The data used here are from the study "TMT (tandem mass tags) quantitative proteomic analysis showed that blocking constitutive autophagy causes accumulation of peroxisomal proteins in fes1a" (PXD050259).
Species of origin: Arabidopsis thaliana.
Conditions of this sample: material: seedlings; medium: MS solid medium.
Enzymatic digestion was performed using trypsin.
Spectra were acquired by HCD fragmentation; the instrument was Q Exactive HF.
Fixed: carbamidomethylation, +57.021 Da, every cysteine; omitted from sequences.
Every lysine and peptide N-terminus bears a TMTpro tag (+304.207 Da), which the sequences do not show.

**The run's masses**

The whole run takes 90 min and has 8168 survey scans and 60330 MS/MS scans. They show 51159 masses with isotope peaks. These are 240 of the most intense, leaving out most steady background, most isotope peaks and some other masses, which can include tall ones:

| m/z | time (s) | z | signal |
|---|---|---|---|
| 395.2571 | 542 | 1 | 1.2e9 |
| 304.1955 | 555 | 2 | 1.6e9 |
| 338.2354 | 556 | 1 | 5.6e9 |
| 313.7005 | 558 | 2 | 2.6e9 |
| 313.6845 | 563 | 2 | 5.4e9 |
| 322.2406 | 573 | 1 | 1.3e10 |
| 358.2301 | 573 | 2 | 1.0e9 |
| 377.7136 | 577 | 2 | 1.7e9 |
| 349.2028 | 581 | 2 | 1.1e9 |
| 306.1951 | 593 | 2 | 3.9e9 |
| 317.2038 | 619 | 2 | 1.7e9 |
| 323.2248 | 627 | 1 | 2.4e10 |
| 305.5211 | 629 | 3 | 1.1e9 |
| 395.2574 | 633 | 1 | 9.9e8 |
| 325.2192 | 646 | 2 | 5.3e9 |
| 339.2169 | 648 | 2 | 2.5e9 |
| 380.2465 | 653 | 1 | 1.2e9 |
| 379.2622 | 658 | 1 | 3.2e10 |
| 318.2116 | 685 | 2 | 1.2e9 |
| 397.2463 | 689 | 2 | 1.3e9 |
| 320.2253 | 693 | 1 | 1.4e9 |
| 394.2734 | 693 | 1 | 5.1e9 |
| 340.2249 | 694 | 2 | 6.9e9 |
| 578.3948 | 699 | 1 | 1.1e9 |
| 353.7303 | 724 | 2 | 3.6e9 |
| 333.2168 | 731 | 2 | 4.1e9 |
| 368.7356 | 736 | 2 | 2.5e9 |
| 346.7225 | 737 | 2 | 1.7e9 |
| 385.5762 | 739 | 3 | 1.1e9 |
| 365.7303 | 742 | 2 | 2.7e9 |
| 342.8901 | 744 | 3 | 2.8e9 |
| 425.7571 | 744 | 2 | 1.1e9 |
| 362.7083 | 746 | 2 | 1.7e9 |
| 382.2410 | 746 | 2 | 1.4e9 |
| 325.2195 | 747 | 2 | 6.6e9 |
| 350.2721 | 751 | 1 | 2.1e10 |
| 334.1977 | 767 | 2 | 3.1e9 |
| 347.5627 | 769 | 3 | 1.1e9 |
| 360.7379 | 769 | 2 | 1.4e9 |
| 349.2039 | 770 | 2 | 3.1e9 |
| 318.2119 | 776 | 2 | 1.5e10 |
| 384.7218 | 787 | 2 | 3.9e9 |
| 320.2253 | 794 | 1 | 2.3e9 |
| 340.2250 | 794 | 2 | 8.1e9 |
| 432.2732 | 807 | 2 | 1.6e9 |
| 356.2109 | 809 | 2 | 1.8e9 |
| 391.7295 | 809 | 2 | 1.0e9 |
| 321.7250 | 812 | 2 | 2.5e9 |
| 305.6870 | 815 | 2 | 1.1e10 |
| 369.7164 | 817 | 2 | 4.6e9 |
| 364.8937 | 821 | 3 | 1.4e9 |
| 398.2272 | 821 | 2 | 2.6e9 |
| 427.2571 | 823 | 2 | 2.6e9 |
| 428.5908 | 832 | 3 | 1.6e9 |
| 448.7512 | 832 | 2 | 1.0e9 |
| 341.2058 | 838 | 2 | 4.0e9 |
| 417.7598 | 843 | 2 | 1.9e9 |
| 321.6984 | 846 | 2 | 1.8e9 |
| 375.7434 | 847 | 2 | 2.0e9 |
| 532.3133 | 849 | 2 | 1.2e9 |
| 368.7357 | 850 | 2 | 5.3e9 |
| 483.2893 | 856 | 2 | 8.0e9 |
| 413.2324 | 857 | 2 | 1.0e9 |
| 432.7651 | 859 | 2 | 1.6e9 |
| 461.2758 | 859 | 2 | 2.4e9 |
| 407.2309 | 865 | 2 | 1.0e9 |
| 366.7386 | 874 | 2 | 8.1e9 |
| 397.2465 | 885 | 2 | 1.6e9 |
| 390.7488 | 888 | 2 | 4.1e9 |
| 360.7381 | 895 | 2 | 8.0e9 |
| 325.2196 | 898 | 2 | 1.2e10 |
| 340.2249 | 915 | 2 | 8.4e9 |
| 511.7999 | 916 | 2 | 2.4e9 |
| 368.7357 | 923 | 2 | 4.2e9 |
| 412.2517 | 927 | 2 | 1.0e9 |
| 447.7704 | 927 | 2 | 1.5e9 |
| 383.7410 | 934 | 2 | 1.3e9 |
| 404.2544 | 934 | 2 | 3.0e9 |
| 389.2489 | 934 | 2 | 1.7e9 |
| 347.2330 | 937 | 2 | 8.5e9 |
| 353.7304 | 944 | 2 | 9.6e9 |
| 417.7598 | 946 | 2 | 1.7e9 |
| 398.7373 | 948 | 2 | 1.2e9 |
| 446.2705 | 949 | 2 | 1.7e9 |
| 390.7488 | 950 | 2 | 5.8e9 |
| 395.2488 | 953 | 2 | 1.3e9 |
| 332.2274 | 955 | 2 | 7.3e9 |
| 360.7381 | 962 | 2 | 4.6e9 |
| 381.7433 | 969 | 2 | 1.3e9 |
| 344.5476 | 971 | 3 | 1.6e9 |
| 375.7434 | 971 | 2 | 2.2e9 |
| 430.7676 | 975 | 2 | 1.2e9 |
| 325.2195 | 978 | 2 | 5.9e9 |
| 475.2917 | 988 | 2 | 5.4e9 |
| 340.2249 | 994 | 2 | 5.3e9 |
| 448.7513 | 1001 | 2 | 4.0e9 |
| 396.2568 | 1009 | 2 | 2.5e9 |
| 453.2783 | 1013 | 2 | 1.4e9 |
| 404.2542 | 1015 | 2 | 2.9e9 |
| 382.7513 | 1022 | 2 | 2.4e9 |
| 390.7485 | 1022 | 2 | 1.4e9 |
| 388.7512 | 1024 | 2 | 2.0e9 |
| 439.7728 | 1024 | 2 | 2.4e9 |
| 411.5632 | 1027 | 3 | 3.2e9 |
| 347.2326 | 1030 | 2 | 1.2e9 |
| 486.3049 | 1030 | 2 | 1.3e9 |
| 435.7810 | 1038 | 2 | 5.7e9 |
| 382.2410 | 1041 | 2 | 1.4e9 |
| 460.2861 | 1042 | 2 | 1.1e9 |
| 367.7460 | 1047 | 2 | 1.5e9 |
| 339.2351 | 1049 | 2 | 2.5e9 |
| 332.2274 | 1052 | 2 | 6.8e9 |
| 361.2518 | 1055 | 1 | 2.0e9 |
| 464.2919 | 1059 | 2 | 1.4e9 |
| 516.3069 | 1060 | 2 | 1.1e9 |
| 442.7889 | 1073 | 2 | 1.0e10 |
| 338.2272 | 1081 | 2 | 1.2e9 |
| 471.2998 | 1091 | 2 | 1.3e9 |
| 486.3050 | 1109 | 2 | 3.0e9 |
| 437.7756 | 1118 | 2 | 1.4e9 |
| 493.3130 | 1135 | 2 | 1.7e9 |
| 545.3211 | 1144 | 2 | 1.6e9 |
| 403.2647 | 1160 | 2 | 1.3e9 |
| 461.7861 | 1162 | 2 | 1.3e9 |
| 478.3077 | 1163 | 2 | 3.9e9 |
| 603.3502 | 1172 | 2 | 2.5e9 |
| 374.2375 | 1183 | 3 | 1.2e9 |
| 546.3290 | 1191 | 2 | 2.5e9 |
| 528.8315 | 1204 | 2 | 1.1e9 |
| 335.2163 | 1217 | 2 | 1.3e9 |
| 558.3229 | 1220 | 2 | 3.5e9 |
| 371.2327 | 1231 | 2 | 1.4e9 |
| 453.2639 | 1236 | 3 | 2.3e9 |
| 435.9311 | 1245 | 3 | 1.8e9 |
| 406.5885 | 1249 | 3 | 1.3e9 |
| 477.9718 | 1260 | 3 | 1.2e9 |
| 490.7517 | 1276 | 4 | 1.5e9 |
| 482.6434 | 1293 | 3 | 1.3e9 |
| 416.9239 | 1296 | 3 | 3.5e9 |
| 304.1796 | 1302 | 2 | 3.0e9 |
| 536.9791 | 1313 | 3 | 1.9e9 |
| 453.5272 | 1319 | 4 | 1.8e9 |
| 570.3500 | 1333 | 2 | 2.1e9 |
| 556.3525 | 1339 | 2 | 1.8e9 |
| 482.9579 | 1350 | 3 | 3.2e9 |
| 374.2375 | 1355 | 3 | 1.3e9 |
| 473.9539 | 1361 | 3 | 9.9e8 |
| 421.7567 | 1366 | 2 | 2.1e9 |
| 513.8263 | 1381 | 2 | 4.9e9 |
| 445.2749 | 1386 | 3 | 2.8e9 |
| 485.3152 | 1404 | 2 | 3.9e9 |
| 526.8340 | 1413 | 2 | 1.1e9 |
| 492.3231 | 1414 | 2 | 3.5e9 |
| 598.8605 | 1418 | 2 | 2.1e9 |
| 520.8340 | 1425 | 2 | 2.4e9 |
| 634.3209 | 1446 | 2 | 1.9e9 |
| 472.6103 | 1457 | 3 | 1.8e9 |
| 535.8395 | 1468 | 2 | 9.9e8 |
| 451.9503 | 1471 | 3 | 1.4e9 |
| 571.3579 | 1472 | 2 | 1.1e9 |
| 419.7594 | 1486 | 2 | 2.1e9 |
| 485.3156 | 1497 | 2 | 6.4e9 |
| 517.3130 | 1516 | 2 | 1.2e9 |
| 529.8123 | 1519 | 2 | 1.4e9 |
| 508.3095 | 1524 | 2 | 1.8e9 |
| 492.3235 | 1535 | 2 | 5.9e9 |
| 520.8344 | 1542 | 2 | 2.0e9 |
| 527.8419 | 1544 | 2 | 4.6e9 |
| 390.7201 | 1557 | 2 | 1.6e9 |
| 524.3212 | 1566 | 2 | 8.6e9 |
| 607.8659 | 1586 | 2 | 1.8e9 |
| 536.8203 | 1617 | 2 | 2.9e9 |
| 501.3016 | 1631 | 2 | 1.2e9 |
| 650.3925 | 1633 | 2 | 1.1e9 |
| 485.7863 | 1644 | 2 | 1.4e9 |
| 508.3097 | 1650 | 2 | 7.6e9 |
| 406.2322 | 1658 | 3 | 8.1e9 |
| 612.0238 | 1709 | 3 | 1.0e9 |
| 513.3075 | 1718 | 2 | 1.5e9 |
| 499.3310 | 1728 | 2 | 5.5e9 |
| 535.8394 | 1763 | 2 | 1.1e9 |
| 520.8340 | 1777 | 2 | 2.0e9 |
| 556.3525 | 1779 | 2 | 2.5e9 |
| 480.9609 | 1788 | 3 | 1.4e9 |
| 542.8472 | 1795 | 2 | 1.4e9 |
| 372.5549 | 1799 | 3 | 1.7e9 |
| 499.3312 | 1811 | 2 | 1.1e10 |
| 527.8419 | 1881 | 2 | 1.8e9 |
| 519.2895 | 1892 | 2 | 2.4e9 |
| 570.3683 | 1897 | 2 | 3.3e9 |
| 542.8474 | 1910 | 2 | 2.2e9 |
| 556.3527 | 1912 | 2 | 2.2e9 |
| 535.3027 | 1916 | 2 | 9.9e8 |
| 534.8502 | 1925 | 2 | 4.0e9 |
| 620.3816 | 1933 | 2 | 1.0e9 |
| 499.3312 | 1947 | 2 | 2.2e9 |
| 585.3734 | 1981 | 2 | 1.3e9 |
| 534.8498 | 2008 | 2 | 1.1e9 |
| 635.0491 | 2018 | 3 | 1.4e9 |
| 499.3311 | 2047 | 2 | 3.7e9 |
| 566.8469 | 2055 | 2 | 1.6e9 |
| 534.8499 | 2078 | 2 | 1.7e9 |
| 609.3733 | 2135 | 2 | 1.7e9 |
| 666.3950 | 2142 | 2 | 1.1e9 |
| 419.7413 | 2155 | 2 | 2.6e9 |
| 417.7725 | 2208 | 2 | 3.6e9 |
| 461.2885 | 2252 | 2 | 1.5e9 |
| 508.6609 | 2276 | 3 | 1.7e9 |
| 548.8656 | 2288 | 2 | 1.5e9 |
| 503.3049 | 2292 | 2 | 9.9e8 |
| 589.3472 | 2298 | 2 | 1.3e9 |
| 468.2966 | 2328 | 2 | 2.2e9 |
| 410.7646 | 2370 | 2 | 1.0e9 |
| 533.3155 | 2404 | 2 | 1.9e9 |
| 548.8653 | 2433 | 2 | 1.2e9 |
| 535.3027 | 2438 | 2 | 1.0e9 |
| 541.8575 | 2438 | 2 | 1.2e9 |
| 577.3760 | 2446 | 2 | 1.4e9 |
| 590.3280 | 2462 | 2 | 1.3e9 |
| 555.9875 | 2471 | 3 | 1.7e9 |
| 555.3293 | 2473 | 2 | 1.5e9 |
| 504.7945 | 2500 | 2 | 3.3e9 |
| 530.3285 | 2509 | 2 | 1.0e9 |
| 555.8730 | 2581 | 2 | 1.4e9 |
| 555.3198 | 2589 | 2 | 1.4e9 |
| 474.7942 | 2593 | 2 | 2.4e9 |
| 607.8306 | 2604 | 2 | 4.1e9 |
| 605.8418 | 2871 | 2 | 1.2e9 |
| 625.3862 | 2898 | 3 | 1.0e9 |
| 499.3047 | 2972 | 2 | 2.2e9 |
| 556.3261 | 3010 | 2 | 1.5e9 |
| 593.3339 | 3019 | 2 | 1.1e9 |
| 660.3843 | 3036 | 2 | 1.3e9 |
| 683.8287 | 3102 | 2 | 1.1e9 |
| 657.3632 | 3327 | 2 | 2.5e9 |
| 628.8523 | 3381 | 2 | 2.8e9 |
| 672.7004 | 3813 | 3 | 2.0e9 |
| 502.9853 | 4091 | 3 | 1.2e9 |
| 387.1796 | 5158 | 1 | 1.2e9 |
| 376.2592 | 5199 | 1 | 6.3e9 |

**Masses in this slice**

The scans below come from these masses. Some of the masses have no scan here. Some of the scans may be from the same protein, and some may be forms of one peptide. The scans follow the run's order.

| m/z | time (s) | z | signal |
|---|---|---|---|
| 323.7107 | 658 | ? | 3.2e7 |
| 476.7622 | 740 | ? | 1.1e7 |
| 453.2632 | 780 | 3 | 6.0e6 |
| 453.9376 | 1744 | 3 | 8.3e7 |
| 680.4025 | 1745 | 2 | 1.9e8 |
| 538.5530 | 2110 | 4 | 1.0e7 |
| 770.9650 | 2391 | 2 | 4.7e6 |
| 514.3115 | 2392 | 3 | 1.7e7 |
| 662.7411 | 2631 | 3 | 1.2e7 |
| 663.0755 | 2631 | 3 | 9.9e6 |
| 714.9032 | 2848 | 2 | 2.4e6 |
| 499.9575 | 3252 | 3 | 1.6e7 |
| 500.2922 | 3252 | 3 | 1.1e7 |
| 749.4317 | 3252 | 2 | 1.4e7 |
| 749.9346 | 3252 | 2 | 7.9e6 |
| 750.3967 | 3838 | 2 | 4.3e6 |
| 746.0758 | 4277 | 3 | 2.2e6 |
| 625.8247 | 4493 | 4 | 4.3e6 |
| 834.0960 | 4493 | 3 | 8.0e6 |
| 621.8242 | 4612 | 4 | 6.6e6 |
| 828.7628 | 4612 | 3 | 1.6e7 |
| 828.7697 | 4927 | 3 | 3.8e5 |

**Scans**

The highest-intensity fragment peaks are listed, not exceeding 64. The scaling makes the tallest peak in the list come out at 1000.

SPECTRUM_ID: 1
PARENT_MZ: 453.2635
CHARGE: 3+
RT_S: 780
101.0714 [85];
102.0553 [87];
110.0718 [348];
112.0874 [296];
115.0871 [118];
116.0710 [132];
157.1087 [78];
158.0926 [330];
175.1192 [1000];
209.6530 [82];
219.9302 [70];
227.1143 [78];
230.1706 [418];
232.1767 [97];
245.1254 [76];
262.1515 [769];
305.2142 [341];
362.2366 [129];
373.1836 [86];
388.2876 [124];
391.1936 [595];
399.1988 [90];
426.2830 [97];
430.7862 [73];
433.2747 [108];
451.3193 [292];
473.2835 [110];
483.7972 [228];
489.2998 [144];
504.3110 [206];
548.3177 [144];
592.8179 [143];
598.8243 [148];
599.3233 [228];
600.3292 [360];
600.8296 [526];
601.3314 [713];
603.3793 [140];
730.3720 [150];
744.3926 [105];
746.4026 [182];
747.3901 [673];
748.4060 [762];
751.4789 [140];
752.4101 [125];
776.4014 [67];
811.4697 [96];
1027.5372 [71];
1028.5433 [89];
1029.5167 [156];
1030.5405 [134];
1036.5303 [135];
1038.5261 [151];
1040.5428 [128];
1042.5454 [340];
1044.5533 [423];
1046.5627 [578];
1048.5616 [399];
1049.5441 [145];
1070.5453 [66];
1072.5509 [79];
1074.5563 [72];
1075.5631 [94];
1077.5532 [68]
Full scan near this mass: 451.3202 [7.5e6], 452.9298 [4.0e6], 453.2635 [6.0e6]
Proposed sequence: GGKDESR with an M+1 precursor
Reliability: confident, 98%
Also possible: none in contention
From: Protein SHORT ROOT IN SALT MEDIUM 1 (RSA1, F4IS91)
Identified fragments: imm. E 102.0553, imm. R-NH3 112.0874, y1-H2O 157.1087, y1-NH3 158.0926, y1 175.1192, y2-NH3 245.1254, y2 262.1515, tag ion 305.2142, b1 362.2366, y3-H2O 373.1836, y3 391.1936, b3 2+ 426.2830, b4 2+ 483.7972, b5 2+ 548.3177

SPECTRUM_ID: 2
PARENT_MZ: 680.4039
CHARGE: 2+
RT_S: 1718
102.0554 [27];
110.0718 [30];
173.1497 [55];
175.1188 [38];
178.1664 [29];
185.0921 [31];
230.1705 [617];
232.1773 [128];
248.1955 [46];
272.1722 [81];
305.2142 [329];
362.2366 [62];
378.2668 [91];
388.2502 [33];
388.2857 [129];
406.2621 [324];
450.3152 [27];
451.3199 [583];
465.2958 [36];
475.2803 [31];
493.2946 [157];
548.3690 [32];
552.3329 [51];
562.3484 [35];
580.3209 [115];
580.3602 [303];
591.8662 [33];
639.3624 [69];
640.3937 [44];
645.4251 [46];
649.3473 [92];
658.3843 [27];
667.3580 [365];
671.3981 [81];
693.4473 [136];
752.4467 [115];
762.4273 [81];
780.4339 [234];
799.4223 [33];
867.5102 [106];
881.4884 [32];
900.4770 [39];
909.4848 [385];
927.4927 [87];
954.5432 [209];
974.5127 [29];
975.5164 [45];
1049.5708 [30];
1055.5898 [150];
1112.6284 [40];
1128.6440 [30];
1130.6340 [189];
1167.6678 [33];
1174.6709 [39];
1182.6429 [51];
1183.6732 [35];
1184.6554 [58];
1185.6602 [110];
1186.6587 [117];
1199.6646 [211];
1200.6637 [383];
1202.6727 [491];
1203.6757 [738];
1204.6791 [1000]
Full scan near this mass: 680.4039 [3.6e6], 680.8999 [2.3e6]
Proposed sequence: TSSSIEK
Reliability: confident, 99%
Also possible: none in contention
From: Actin-2 (ACT2, Q96292) (or a close relative)
Identified fragments: imm. E 102.0554, tag ion 305.2142, a1 378.2668, b1 406.2621, y1 451.3199, a2 465.2958, b2-H2O 475.2803, b2 493.2946, a3 552.3329, y2-H2O 562.3484, b3 580.3209, y2 580.3602, a4 639.3624, b4-H2O 649.3473, b4 667.3580, p-H2O 2+ 671.3981, y3 693.4473, b5-H2O 762.4273, y5 867.5102, a6 881.4884, b6 909.4848, y6 954.5432

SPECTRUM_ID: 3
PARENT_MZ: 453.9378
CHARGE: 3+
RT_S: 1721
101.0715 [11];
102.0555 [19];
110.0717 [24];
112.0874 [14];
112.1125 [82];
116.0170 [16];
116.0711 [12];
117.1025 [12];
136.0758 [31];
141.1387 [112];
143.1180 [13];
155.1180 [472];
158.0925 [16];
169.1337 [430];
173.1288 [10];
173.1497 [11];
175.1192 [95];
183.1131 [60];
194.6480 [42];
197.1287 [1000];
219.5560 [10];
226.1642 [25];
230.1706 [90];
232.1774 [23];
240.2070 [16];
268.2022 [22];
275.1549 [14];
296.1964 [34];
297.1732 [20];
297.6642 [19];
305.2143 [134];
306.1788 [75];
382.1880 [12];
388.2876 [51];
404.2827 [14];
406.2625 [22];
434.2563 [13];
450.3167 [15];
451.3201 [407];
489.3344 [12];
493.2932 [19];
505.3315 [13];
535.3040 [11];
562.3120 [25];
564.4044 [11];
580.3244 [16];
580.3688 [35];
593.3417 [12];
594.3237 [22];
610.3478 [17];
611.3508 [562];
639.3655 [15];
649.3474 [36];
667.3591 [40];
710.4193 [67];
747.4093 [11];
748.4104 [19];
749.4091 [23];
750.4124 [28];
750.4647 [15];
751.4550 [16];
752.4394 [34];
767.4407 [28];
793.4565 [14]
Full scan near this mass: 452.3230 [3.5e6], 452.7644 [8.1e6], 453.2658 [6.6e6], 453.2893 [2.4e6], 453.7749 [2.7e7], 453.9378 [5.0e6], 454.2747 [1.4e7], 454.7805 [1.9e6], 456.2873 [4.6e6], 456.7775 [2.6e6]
The same neutral mass as scan 2, at another charge and at about the same time. The peaks in common include that scan's b1, b2, b3, b4, y1 and y2.
Proposed sequence: TSSSIEK
Reliability: probable, 90%
Also possible: none in contention
From: Actin-2 (ACT2, Q96292) (or a close relative)
Identified fragments: imm. E 102.0555, y1 2+ 226.1642, tag ion 305.2143, b1 406.2625, y5 2+ 434.2563, y1 451.3201, b2 493.2932, b3-H2O 562.3120, b3 580.3244, y2 580.3688, a4 639.3655, b4-H2O 649.3474, b4 667.3591

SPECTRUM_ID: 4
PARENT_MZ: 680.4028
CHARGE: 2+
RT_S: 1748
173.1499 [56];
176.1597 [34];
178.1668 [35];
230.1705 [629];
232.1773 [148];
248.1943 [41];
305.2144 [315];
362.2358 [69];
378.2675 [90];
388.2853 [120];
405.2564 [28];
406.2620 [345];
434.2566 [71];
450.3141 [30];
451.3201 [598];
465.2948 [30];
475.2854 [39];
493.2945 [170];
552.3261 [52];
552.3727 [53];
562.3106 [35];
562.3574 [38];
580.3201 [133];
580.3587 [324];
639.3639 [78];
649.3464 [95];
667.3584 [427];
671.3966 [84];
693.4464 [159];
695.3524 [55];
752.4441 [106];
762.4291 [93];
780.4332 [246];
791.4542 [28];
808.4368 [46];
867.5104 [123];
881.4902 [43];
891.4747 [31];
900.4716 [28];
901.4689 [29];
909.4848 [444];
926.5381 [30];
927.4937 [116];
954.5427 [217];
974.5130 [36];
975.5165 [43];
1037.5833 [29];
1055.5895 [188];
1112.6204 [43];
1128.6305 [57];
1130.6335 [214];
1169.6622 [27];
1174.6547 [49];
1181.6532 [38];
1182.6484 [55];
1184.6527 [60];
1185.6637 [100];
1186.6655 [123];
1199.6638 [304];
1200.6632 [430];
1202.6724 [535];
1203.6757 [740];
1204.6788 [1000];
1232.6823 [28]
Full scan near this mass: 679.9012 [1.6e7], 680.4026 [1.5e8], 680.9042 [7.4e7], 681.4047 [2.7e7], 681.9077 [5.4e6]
Same neutral mass as scan 3, at another charge and at about the same time. Shared peaks include scan 3's b1, b2, b3, b4, y1, y2 and y5 2+.
Proposed sequence: TSSSIEK
Reliability: probable, 95%
Also possible: none in contention
From: Actin-2 (ACT2, Q96292) (or a close relative)
Identified fragments: tag ion 305.2144, a1 378.2675, b1 406.2620, y5 2+ 434.2566, y1 451.3201, a2 465.2948, b2-H2O 475.2854, b2 493.2945, a3 552.3261, b3-H2O 562.3106, y2-H2O 562.3574, b3 580.3201, y2 580.3587, a4 639.3639, b4-H2O 649.3464, b4 667.3584, p-H2O 2+ 671.3966, y3 693.4464, b5-H2O 762.4291, y5 867.5104, a6 881.4902, b6-H2O 891.4747, b6 909.4848, y6 954.5427

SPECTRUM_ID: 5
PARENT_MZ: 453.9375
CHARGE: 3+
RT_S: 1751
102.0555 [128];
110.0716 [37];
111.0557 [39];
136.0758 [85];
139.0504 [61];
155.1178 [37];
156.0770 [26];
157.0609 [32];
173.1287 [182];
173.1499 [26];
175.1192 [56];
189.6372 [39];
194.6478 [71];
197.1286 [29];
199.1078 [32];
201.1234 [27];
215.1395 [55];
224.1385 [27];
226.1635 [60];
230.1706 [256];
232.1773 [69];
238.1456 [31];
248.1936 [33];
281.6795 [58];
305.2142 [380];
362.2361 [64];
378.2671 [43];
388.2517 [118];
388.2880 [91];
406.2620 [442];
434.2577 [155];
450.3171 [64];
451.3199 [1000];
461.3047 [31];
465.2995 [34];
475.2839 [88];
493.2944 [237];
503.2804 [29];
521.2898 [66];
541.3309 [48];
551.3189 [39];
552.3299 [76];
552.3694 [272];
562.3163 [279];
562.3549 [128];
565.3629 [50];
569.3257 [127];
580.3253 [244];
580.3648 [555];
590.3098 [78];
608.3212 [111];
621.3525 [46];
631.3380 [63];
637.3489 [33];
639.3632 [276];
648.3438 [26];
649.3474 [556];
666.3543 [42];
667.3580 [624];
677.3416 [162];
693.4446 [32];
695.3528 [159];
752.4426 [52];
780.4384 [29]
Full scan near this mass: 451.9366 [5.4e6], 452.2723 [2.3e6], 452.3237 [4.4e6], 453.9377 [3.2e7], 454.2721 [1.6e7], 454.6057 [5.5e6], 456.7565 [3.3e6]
Same neutral mass as scan 4, in a different charge state and at about the same time. The peaks in common include scan 4's b1, b2, b3, b4, y1, y2, y3 and y5 2+.
Proposed sequence: TSSSIEK
Reliability: confident, 99%
Also possible: none in contention
From: Actin-2 (ACT2, Q96292) (or a close relative)
Identified fragments: imm. E 102.0555, int. SI-CO 173.1287, int. SI 201.1234, y1 2+ 226.1635, y2-H2O 2+ 281.6795, tag ion 305.2142, a1 378.2671, b1 406.2620, y5 2+ 434.2577, y1 451.3199, a2 465.2995, b2-H2O 475.2839, b2 493.2944, a3 552.3299, b3-H2O 562.3163, y2-H2O 562.3549, b3 580.3253, y2 580.3648, a4 639.3632, b4-H2O 649.3474, b4 667.3580, y3 693.4446, a5 752.4426, b5 780.4384

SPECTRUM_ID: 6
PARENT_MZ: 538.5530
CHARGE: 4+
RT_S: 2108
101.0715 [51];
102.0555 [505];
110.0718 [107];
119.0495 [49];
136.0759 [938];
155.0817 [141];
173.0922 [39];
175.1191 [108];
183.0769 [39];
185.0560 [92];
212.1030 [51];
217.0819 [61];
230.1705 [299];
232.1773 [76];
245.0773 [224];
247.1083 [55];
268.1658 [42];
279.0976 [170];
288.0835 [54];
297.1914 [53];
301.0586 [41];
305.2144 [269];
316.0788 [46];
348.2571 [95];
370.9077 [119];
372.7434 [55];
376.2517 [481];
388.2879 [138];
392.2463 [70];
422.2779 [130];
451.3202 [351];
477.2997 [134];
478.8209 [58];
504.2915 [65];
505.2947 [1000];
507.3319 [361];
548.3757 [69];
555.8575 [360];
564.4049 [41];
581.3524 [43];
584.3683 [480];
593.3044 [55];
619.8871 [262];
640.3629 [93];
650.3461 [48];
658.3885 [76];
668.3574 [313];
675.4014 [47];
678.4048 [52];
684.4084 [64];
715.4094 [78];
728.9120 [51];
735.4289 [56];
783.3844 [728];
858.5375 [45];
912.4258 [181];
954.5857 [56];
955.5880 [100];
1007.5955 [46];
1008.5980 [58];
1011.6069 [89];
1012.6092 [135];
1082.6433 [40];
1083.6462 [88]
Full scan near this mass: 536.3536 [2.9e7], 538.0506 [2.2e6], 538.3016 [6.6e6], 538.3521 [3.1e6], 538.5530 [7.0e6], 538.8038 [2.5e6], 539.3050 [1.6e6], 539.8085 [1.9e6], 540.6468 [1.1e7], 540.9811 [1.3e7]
Proposed sequence: AEYDEAGPGIVHRK with an M+1 precursor
Reliability: confident, 99%
Also possible: none in contention
From: Actin-2 (ACT2, Q96292) (or a close relative)
Identified fragments: imm. E 102.0555, imm. H 110.0718, imm. Y 136.0759, int. GP 155.0817, int. GPG 212.1030, int. DE-CO 217.0819, int. DE 245.0773, int. PGI 268.1658, int. YD 279.0976, tag ion 305.2144, a1 348.2571, y7 3+ 370.9077, y3 2+ 372.7434, b1 376.2517, y4 2+ 422.2779, y1 451.3202, a2 477.2997, y5 2+ 478.8209, int. PGIVH 504.2915, b2 505.2947, y6 2+ 507.3319, y7 2+ 555.8575, y8 2+ 584.3683, y9 2+ 619.8871, a3 640.3629, b3-H2O 650.3461, b3 668.3574, y10-H2O 2+ 675.4014, y10 2+ 684.4084, b4 783.3844, b5 912.4258

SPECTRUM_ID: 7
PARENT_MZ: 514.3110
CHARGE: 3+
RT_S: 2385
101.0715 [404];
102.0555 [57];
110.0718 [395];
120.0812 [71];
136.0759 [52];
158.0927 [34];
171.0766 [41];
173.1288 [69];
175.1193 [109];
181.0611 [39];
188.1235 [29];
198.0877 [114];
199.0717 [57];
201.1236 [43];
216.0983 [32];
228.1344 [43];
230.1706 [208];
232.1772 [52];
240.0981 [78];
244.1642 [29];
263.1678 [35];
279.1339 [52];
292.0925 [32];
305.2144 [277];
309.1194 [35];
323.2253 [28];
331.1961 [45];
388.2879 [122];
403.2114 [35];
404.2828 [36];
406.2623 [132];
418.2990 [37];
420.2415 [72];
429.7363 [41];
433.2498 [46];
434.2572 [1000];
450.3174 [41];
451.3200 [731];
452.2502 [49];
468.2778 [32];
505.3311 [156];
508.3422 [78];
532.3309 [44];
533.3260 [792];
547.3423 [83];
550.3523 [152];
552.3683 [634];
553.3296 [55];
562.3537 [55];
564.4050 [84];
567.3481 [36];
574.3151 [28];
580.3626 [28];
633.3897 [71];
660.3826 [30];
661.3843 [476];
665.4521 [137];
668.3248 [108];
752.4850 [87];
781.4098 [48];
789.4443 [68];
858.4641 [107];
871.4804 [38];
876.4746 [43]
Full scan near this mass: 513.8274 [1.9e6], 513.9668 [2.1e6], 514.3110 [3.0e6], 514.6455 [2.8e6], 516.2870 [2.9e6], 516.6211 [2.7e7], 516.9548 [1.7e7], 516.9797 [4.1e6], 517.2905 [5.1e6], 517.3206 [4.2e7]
Proposed sequence: EVQQSLTK
Reliability: confident, 99%
Also possible: none in contention
From: Long chain acyl-CoA synthetase 8 (LACS8, Q9SJD4)
Identified fragments: imm. Q 101.0715, imm. E 102.0555, int. SL-CO 173.1288, int. QS-H2O 198.0877, int. SL 201.1236, int. QS 216.0983, int. VQ 228.1344, tag ion 305.2144, a1 406.2623, b1 434.2572, y1 451.3200, a2 505.3311, b2 533.3260, y2 552.3683, a3 633.3897, b3 661.3843, y3 665.4521, y4 752.4850, b4 789.4443, b5-H2O 858.4641, b5 876.4746

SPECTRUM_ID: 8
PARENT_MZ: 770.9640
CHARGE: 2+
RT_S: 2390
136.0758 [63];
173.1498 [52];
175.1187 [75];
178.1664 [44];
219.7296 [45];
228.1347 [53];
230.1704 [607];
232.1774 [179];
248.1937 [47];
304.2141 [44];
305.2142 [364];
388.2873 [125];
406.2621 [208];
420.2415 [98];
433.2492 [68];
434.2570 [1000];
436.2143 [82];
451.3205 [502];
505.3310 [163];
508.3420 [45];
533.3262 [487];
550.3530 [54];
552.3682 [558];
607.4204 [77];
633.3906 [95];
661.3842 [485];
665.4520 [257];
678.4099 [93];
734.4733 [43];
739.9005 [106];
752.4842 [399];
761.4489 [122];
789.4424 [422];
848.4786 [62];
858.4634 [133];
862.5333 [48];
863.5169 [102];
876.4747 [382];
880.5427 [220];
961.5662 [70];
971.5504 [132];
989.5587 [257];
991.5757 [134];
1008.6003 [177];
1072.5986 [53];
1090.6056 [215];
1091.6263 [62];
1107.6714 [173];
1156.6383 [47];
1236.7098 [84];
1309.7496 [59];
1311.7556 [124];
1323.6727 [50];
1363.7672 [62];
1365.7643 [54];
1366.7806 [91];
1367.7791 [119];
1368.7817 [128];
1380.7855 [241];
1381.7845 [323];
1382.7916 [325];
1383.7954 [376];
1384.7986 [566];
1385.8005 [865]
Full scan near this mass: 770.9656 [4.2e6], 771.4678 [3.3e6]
Same neutral mass as scan 7, in a different charge state and at about the same time. Recurring here: scan 7's b2, b3, b4, b5, y1, y2, y3 and y4.
Proposed sequence: EVQQSLTK
Reliability: confident, 99%
Also possible: none in contention
From: Long chain acyl-CoA synthetase 8 (LACS8, Q9SJD4)
Identified fragments: int. VQ 228.1347, tag ion 305.2142, a1 406.2621, b1 434.2570, y1 451.3205, a2 505.3310, b2 533.3262, y2 552.3682, a3 633.3906, b3 661.3842, y3 665.4520, y4-H2O 734.4733, y4 752.4842, a4 761.4489, b4 789.4424, a5 848.4786, b5-H2O 858.4634, y5-H2O 862.5333, y5-NH3 863.5169, b5 876.4747, y5 880.5427, a6 961.5662, b6-H2O 971.5504, b6 989.5587, y6-NH3 991.5757, y6 1008.6003, b7-H2O 1072.5986, b7 1090.6056, y7 1107.6714

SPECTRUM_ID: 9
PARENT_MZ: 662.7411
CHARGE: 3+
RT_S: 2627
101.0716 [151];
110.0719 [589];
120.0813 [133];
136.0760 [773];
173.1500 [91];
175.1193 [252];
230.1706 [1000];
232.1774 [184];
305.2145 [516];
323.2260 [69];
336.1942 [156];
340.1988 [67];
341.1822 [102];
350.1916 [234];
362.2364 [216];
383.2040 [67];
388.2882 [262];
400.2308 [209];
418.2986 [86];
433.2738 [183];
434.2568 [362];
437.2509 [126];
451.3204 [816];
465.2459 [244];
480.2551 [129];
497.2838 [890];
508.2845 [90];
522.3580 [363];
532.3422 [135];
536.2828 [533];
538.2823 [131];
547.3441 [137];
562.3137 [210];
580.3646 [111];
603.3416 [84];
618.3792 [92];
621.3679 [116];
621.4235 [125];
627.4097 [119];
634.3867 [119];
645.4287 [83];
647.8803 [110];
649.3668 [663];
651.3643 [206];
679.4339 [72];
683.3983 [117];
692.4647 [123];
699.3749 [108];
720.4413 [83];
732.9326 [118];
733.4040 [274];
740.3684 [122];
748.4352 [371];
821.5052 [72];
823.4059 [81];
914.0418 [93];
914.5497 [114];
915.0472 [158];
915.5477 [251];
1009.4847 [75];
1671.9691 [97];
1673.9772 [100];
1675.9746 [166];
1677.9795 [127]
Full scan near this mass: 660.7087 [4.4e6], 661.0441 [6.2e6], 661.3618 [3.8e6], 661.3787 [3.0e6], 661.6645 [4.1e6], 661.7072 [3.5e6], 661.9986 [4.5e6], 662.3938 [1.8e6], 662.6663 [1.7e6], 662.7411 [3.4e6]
Proposed sequence: EIADKEAVAK
Reliability: confident, 99%
Also possible: none in contention
From: Protein SHORT ROOT IN SALT MEDIUM 1 (RSA1, F4IS91)
Identified fragments: tag ion 305.2145, b1 434.2568, y1 451.3204, y2 522.3580, b2 547.3441, b3 618.3792, y3 621.4235, y6 2+ 627.4097, b6 2+ 647.8803, b7 2+ 683.3983, y4 692.4647, y8 2+ 720.4413, b8 2+ 732.9326, b4 733.4040, y5 821.5052

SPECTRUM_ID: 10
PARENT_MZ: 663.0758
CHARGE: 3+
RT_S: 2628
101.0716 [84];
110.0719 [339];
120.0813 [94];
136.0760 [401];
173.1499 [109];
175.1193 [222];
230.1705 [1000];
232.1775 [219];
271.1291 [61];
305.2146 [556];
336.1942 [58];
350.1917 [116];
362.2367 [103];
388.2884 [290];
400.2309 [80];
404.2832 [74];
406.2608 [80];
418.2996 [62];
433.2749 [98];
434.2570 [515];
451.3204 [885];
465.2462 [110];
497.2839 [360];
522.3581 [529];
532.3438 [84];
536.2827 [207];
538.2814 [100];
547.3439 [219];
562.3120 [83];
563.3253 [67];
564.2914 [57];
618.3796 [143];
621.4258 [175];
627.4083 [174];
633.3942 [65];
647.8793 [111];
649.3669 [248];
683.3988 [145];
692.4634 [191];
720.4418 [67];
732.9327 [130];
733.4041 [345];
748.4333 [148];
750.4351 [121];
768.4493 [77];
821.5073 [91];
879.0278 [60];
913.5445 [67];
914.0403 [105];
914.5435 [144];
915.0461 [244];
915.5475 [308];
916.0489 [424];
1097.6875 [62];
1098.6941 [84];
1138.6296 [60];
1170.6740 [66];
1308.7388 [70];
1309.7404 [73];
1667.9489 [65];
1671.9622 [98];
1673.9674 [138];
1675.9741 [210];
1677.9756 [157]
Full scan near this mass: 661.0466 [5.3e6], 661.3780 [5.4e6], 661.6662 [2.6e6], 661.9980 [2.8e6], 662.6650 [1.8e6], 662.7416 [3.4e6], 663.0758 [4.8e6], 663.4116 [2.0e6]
Proposed sequence: EIADKEAVAK with an M+1 precursor
Reliability: confident, 99%
Also possible: none in contention
From: Protein SHORT ROOT IN SALT MEDIUM 1 (RSA1, F4IS91)
Identified fragments: tag ion 305.2146, a1 406.2608, b1 434.2570, y1 451.3204, y2 522.3581, b2 547.3439, b3 618.3796, y3 621.4258, y6 2+ 627.4083, int. KEA 633.3942, b6 2+ 647.8793, b7 2+ 683.3988, y4 692.4634, y8 2+ 720.4418, b8 2+ 732.9327, b4 733.4041, b9 2+ 768.4493, y5 821.5073

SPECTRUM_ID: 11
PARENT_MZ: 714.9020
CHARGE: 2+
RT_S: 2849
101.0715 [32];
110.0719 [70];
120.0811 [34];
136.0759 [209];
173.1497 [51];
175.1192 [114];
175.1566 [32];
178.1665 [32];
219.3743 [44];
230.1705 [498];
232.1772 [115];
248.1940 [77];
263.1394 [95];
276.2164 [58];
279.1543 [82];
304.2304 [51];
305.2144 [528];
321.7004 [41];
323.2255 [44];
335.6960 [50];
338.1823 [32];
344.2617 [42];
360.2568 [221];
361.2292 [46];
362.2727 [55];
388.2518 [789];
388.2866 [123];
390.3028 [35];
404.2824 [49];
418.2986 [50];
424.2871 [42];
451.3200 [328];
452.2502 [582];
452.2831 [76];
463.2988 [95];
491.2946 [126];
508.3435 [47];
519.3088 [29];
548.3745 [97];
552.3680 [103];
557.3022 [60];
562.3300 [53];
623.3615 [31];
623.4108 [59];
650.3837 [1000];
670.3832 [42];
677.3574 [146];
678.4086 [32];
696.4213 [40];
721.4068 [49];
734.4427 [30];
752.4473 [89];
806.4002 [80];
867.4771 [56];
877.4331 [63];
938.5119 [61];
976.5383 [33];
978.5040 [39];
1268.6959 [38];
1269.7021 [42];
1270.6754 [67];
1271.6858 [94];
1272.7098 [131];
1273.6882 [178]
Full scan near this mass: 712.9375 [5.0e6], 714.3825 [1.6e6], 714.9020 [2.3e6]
Proposed sequence: WADEATK
Reliability: confident, 98%
Also possible: none in contention
From: Probable disease resistance protein At1g62630 (At1g62630, Q9SI85) (or a close relative)
Identified fragments: tag ion 305.2144, y1 451.3200, a1 463.2988, b1 491.2946, y2 552.3680, b2 562.3300, y3 623.4108, b3 677.3574, y4-H2O 734.4427, y4 752.4473, b4 806.4002, y5 867.4771, b5 877.4331, y6 938.5119

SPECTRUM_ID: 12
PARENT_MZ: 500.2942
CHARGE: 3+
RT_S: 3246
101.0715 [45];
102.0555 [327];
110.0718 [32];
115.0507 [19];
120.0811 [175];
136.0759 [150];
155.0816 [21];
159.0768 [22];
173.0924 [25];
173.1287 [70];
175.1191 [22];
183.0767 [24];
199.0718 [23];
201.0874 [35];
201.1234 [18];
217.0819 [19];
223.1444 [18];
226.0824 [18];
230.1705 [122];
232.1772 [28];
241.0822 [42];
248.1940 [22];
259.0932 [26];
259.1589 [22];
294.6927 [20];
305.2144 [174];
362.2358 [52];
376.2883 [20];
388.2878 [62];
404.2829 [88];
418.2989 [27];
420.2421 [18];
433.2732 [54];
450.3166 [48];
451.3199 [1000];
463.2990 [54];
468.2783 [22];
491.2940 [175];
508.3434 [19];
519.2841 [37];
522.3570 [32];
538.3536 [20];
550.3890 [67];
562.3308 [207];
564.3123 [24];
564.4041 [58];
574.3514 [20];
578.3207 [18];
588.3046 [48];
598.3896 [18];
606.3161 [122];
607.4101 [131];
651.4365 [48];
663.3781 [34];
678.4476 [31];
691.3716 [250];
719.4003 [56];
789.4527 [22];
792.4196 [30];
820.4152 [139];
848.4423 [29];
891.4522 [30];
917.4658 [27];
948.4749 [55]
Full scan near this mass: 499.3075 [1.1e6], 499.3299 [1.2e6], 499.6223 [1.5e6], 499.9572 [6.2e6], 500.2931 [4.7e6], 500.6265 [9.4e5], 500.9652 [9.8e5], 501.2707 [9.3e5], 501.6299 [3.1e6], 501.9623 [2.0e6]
Proposed sequence: WAEEAGVK with an M+1 precursor
Reliability: confident, 99%
Also possible: none in contention
From: Long chain acyl-CoA synthetase 8 (LACS8, Q9SJD4)
Identified fragments: imm. E 102.0555, int. AE-CO 173.0924, int. AE-H2O 183.0767, int. AE 201.0874, int. EE-H2O 241.0822, int. EE 259.0932, tag ion 305.2144, y1 451.3199, a1 463.2990, b1 491.2940, y2 550.3890, b2 562.3308, y3 607.4101, a3 663.3781, y4 678.4476, b3 691.3716, a4 792.4196, b4 820.4152, b5 891.4522, b6 948.4749

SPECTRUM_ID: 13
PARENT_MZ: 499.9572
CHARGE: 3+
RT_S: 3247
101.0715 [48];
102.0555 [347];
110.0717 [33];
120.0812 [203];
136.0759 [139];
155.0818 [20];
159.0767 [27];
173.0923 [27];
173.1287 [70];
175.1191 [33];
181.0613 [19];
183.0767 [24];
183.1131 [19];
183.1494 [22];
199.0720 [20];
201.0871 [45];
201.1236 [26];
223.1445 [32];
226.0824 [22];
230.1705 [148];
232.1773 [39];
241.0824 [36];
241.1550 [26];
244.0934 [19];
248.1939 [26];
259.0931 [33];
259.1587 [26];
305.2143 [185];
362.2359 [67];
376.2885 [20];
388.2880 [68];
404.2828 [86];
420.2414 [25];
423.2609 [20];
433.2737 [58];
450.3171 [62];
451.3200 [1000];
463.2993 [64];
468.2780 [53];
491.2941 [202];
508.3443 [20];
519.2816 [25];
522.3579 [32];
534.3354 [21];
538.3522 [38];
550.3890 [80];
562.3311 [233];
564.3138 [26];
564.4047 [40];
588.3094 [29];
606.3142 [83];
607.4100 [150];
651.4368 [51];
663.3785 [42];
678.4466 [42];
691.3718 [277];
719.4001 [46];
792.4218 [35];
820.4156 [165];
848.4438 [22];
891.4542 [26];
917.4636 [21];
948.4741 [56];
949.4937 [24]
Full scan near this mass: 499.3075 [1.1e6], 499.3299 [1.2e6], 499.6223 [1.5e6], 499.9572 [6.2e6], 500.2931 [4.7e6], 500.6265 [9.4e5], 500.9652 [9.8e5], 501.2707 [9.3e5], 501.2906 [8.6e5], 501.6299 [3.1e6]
Proposed sequence: WAEEAGVK
Reliability: confident, 99%
Also possible: none in contention
From: Long chain acyl-CoA synthetase 8 (LACS8, Q9SJD4)
Identified fragments: imm. E 102.0555, int. AE-CO 173.0923, int. AE-H2O 183.0767, int. AE 201.0871, int. EE-H2O 241.0824, int. EE 259.0931, tag ion 305.2143, y1 451.3200, a1 463.2993, b1 491.2941, a2 534.3354, y2 550.3890, b2 562.3311, y3 607.4100, a3 663.3785, y4 678.4466, b3 691.3718, a4 792.4218, b4 820.4156, b5 891.4542, b6 948.4741

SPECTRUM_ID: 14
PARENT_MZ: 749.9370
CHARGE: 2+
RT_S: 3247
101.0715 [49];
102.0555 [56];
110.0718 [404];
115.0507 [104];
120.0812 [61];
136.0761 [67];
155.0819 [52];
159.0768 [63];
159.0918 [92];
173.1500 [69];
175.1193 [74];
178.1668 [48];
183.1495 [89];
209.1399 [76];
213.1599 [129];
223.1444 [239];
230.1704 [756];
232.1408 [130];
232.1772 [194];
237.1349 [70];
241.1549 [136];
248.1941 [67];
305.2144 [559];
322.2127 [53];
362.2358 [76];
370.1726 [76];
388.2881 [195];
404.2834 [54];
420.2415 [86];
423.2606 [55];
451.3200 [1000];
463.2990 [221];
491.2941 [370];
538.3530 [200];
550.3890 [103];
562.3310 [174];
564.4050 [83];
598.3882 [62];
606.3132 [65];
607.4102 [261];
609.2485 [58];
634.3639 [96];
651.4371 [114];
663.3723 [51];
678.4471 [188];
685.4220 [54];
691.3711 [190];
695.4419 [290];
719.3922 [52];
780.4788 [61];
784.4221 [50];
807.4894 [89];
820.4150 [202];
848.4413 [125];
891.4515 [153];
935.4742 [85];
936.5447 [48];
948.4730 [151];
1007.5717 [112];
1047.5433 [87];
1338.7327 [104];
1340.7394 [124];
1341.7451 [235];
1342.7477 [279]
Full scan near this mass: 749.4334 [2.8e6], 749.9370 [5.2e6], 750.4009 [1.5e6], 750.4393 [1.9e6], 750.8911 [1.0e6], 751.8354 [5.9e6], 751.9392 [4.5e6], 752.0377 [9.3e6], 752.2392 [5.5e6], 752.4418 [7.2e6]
Proposed sequence: WAEEAGVK with an M+1 precursor
Reliability: confident, 99%
Also possible: none in contention
From: Long chain acyl-CoA synthetase 8 (LACS8, Q9SJD4)
Identified fragments: imm. E 102.0555, imm. W 159.0918, tag ion 305.2144, y1 451.3200, a1 463.2990, b1 491.2941, y2 550.3890, b2 562.3310, y3 607.4102, a3 663.3723, y4 678.4471, b3 691.3711, y5 807.4894, b4 820.4150, b5 891.4515, b6 948.4730, y7 1007.5717, b7 1047.5433

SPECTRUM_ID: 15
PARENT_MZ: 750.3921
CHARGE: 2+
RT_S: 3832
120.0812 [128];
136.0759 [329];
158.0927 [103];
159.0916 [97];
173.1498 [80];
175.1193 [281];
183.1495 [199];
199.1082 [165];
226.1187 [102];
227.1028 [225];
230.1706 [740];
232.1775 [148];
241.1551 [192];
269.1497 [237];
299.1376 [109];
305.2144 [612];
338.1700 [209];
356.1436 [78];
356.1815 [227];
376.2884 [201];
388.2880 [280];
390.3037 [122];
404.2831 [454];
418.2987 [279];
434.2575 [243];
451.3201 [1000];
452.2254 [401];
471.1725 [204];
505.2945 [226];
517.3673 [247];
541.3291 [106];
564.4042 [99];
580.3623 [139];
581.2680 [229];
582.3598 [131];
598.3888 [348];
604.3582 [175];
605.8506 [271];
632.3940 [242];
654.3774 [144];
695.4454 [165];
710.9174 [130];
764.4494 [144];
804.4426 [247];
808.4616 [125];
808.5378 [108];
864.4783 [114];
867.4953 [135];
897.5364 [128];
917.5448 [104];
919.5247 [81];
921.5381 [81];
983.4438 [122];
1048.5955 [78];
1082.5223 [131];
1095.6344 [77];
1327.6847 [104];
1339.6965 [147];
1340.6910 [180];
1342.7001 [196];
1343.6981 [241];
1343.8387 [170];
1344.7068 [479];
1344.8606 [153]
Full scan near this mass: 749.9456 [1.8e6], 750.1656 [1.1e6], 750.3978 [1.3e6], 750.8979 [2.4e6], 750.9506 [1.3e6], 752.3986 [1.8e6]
Proposed sequence: LVSWEEGGYR
Reliability: confident, 99%
Also possible: none in contention
From: Long chain acyl-CoA synthetase 8 (LACS8, Q9SJD4)
Identified fragments: imm. Y 136.0759, y1-NH3 158.0927, imm. W 159.0916, y1 175.1193, tag ion 305.2144, a1 390.3037, b1 418.2987, y4 452.2254, b2 517.3673, y5 581.2680, b5 919.5247

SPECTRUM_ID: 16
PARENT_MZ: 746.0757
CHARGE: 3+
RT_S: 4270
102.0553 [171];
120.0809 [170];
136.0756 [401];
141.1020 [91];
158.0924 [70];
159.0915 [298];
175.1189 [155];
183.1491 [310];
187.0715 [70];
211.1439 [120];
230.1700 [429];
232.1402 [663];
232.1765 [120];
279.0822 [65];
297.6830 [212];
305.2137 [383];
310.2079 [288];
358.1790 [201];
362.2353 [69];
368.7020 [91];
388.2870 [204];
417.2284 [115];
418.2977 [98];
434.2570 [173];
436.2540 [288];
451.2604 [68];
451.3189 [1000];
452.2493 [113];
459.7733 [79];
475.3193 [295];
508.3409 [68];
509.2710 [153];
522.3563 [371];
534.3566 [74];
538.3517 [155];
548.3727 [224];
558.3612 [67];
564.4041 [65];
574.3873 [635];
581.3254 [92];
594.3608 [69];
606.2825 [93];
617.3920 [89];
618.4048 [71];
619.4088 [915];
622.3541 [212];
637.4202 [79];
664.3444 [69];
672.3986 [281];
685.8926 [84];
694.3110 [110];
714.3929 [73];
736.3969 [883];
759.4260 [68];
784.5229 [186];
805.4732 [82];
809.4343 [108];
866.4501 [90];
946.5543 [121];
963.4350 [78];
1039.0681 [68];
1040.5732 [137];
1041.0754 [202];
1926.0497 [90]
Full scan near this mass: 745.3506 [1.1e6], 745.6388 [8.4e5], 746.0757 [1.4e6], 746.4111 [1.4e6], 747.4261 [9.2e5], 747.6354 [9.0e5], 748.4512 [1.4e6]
Proposed sequence: EFIDKEFITASDGR
Reliability: probable, 90%
Also possible: none in contention
From: Long chain acyl-CoA synthetase 8 (LACS8, Q9SJD4)
Identified fragments: imm. E 102.0553, imm. F 120.0809, y1-NH3 158.0924, y1 175.1189, y2 232.1402, tag ion 305.2137, b1 434.2570, b2 581.3254, y6 606.2825, b6 2+ 685.8926, y10 2+ 714.3929, b7 2+ 759.4260, b4 809.4343

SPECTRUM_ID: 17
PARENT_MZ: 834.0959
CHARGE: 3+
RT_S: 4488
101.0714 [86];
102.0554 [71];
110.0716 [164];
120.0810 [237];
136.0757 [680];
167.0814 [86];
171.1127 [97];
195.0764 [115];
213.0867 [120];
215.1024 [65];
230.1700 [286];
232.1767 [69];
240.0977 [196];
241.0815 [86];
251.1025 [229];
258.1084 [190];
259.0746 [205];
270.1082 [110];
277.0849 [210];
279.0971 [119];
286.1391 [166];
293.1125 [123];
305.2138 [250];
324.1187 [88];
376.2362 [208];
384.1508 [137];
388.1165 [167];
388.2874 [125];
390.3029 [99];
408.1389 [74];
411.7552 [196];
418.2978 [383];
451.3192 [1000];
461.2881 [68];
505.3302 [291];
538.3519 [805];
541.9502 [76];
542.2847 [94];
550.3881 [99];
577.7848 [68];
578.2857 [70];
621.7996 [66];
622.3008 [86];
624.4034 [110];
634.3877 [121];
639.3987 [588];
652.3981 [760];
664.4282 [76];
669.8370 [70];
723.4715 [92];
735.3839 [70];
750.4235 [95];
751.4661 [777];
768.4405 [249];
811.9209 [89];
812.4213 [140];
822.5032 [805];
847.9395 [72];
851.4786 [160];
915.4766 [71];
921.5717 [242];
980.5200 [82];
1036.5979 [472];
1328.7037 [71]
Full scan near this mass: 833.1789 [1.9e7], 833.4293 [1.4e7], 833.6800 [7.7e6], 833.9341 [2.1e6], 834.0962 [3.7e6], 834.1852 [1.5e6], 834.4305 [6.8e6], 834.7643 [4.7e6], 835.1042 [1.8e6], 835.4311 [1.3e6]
Proposed sequence: LSFVAVDYEQEM[Oxidation]ETSK
Reliability: confident, 99%
Also possible: none in contention
From: Actin-2 (ACT2, Q96292) (or a close relative)
Identified fragments: imm. Q 101.0714, imm. E 102.0554, imm. F 120.0810, imm. Y 136.0757, int. VA 171.1127, int. VD 215.1024, int. EQ-H2O 240.0977, int. DY-CO 251.1025, int. EQ 258.1084, int. EM[Oxidation]-H2O 259.0746, int. EM[Oxidation] 277.0849, int. DY 279.0971, int. AVD 286.1391, int. YE 293.1125, tag ion 305.2138, a1 390.3029, int. DYE 408.1389, b1 418.2978, y1 451.3192, b2 505.3302, y2 538.3519, y7-H2O 2+ 577.7848, y7-H2O 2+ iso1 578.2857, a3 624.4034, b3-H2O 634.3877, y3 639.3987, b3 652.3981, a4 723.4715, y4-H2O 750.4235, b4 751.4661, y4 768.4405, b5 822.5032, y5-CH4SO 851.4786, y5 915.4766, b6 921.5717, y6-CH4SO 980.5200, b7 1036.5979, b9 1328.7037

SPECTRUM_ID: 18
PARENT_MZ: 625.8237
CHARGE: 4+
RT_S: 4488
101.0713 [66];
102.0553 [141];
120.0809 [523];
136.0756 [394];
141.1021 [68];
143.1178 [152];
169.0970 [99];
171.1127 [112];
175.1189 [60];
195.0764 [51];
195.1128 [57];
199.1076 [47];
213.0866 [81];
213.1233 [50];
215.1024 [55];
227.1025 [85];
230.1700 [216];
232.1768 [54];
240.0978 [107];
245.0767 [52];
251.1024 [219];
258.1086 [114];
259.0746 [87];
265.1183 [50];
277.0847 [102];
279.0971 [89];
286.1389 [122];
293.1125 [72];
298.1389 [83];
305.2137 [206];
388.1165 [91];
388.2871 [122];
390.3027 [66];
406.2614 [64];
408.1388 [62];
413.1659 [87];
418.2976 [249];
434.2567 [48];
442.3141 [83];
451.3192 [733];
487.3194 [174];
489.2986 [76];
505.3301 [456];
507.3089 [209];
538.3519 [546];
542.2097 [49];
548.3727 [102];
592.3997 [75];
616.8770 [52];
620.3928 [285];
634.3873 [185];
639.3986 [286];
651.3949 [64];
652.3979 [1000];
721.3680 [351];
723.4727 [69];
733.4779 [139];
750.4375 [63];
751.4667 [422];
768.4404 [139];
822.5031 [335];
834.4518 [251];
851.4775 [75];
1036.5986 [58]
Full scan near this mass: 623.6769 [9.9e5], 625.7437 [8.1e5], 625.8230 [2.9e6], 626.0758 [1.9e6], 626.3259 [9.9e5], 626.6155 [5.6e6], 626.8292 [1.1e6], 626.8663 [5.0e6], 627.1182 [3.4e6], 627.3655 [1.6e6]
Same neutral mass as scan 17, in a different charge state and at about the same time. The peaks in common include that scan's b3, b4, b5, b7, y1, y2, y3 and y4.
Proposed sequence: LSFVAVDYEQEM[Oxidation]ETSK
Reliability: confident, 98%
Also possible: none in contention
From: Actin-2 (ACT2, Q96292) (or a close relative)
Identified fragments: imm. Q 101.0713, imm. E 102.0553, imm. F 120.0809, imm. Y 136.0756, int. VA-CO 143.1178, int. VA 171.1127, int. VD 215.1024, int. EQ-H2O 240.0978, int. DY-CO 251.1024, int. EQ 258.1086, int. EM[Oxidation]-H2O 259.0746, int. YE-CO 265.1183, int. EM[Oxidation] 277.0847, int. DY 279.0971, int. AVD 286.1389, int. YE 293.1125, tag ion 305.2137, a1 390.3027, int. DYE 408.1388, b1 418.2976, y1 451.3192, b2-H2O 487.3194, b2 505.3301, y2 538.3519, b3-H2O 634.3873, y3 639.3986, b3 652.3979, a4 723.4727, y4-H2O 750.4375, b4 751.4667, y4 768.4404, b5 822.5031, y5-CH4SO 851.4775, b7 1036.5986

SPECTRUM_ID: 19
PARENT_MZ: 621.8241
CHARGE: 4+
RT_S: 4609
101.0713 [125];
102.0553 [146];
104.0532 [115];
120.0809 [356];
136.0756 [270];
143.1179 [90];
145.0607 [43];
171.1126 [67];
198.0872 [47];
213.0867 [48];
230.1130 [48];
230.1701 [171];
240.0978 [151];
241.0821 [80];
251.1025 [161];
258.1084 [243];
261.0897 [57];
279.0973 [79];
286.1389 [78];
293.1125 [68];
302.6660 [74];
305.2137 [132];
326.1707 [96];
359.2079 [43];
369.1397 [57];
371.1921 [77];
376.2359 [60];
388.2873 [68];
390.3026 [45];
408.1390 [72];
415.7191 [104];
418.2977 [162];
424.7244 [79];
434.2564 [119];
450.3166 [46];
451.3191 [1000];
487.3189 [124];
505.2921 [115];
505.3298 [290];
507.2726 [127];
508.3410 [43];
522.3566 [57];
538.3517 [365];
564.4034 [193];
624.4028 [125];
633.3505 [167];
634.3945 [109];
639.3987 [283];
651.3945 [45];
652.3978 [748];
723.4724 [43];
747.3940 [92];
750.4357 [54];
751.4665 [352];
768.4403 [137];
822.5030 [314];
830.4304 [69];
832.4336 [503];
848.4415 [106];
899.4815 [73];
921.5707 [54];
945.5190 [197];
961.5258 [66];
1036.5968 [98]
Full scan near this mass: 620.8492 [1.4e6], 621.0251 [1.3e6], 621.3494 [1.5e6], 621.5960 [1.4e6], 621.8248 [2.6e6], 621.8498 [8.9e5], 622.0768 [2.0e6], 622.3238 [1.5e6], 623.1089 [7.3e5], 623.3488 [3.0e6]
Relative to scan 18, the neutral mass is about 16.00 Da lighter. Recurring here: that scan's b3, b4, b5, b7, y1, y2, y3 and y4.
Proposed sequence: LSFVAVDYEQEMETSK
Reliability: confident, 99%
Also possible: none in contention
From: Actin-2 (ACT2, Q96292) (or a close relative)
Identified fragments: imm. Q 101.0713, imm. E 102.0553, imm. M 104.0532, imm. F 120.0809, imm. Y 136.0756, int. VA-CO 143.1179, int. VA 171.1126, int. EQ-CO 230.1130, int. EQ-H2O 240.0978, int. DY-CO 251.1025, int. EQ 258.1084, int. EM 261.0897, int. DY 279.0973, int. AVD 286.1389, int. YE 293.1125, tag ion 305.2137, a1 390.3026, int. DYE 408.1390, b1 418.2977, y1 451.3191, b2-H2O 487.3189, b2 505.3298, y2 538.3517, a3 624.4028, y3 639.3987, b3 652.3978, a4 723.4724, y4-H2O 750.4357, b4 751.4665, y4 768.4403, b5 822.5030, y5 899.4815, b6 921.5707, b7 1036.5968

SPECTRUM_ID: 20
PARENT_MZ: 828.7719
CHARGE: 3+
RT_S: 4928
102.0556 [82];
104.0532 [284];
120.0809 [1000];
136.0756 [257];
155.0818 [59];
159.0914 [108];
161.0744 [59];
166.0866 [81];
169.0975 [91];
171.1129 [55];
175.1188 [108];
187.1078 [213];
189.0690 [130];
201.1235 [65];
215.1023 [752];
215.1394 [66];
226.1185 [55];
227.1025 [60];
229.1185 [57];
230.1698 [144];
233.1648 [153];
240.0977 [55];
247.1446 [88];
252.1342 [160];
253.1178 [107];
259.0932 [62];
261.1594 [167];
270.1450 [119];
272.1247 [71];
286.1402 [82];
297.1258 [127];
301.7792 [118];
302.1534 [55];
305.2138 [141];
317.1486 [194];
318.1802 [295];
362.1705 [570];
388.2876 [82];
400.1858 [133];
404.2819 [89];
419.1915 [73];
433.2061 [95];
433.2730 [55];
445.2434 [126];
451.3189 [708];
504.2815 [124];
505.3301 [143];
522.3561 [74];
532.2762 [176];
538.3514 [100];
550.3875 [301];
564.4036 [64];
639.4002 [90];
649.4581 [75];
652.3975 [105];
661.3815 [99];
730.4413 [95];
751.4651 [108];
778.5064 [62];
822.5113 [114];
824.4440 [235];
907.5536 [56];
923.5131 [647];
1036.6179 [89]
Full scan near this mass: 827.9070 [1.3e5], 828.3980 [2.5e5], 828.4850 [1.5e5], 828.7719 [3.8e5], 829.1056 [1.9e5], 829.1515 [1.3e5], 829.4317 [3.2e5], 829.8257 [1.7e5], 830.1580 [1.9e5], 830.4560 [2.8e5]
The same neutral mass as scan 19, at another charge, but 5 min later. The peaks in common include that scan's b2, b3, b4, b5, y1, y2 and y3.
Proposed sequence: LSFVAVDYEQEMETSK
Reliability: probable, 90%
Also possible: none in contention
From: Actin-2 (ACT2, Q96292) (or a close relative)
Identified fragments: imm. E 102.0556, imm. M 104.0532, imm. F 120.0809, imm. Y 136.0756, int. AVD 286.1402, tag ion 305.2138, int. FVA 318.1802, y1 451.3189, b2 505.3301, y2 538.3514, y3 639.4002, b3 652.3975, b4 751.4651, b5 822.5113

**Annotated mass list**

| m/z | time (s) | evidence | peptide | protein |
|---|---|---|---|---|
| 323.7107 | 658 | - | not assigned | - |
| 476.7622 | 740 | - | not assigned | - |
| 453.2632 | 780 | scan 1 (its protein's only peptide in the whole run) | GGKDESR with an M+1 precursor | RSA1 (rests on one peptide) |
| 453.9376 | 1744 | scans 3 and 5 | TSSSIEK | ACT2 (or a close relative) |
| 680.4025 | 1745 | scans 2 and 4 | TSSSIEK | ACT2 (or a close relative) |
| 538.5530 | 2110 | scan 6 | AEYDEAGPGIVHRK with an M+1 precursor | ACT2 (or a close relative) |
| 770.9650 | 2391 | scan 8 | EVQQSLTK | LACS8 |
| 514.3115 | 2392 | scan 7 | EVQQSLTK | LACS8 |
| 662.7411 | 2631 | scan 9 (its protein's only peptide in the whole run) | EIADKEAVAK | RSA1 (rests on one peptide) |
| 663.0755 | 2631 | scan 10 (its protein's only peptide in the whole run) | EIADKEAVAK with an M+1 precursor | RSA1 (rests on one peptide) |
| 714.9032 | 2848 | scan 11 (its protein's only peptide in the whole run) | WADEATK | At1g62630 (or a close relative) (rests on one peptide) |
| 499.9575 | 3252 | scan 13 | WAEEAGVK | LACS8 |
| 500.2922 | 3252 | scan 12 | WAEEAGVK with an M+1 precursor | LACS8 |
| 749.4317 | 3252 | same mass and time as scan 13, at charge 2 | WAEEAGVK | LACS8 |
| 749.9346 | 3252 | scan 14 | WAEEAGVK with an M+1 precursor | LACS8 |
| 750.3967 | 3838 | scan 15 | LVSWEEGGYR | LACS8 |
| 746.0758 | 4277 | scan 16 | EFIDKEFITASDGR | LACS8 |
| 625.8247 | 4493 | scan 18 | LSFVAVDYEQEM[Oxidation]ETSK | ACT2 (or a close relative) |
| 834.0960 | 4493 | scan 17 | LSFVAVDYEQEM[Oxidation]ETSK | ACT2 (or a close relative) |
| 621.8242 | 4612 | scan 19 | LSFVAVDYEQEMETSK | ACT2 (or a close relative) |
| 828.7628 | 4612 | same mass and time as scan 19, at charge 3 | LSFVAVDYEQEMETSK | ACT2 (or a close relative) |
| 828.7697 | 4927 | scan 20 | LSFVAVDYEQEMETSK | ACT2 (or a close relative) |

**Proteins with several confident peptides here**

- Scans 1, 9 and 10: 2 peptides of Protein SHORT ROOT IN SALT MEDIUM 1 (RSA1, F4IS91). These scans cover residues 969-975 and 1123-1132 of its 1340 residues.
- Scans 2, 3, 4, 5, 6, 17, 18, 19 and 20: 3 peptides of Actin-2 (ACT2, Q96292). These scans cover residues 218-240 and 362-375 of its 377 residues. Each could also come from a close relative.
- Scans 7, 8, 12, 13, 14, 15 and 16: 4 peptides of Long chain acyl-CoA synthetase 8 (LACS8, Q9SJD4). These scans cover residues 104-117, 509-518, 636-643 and 659-666 of its 720 residues.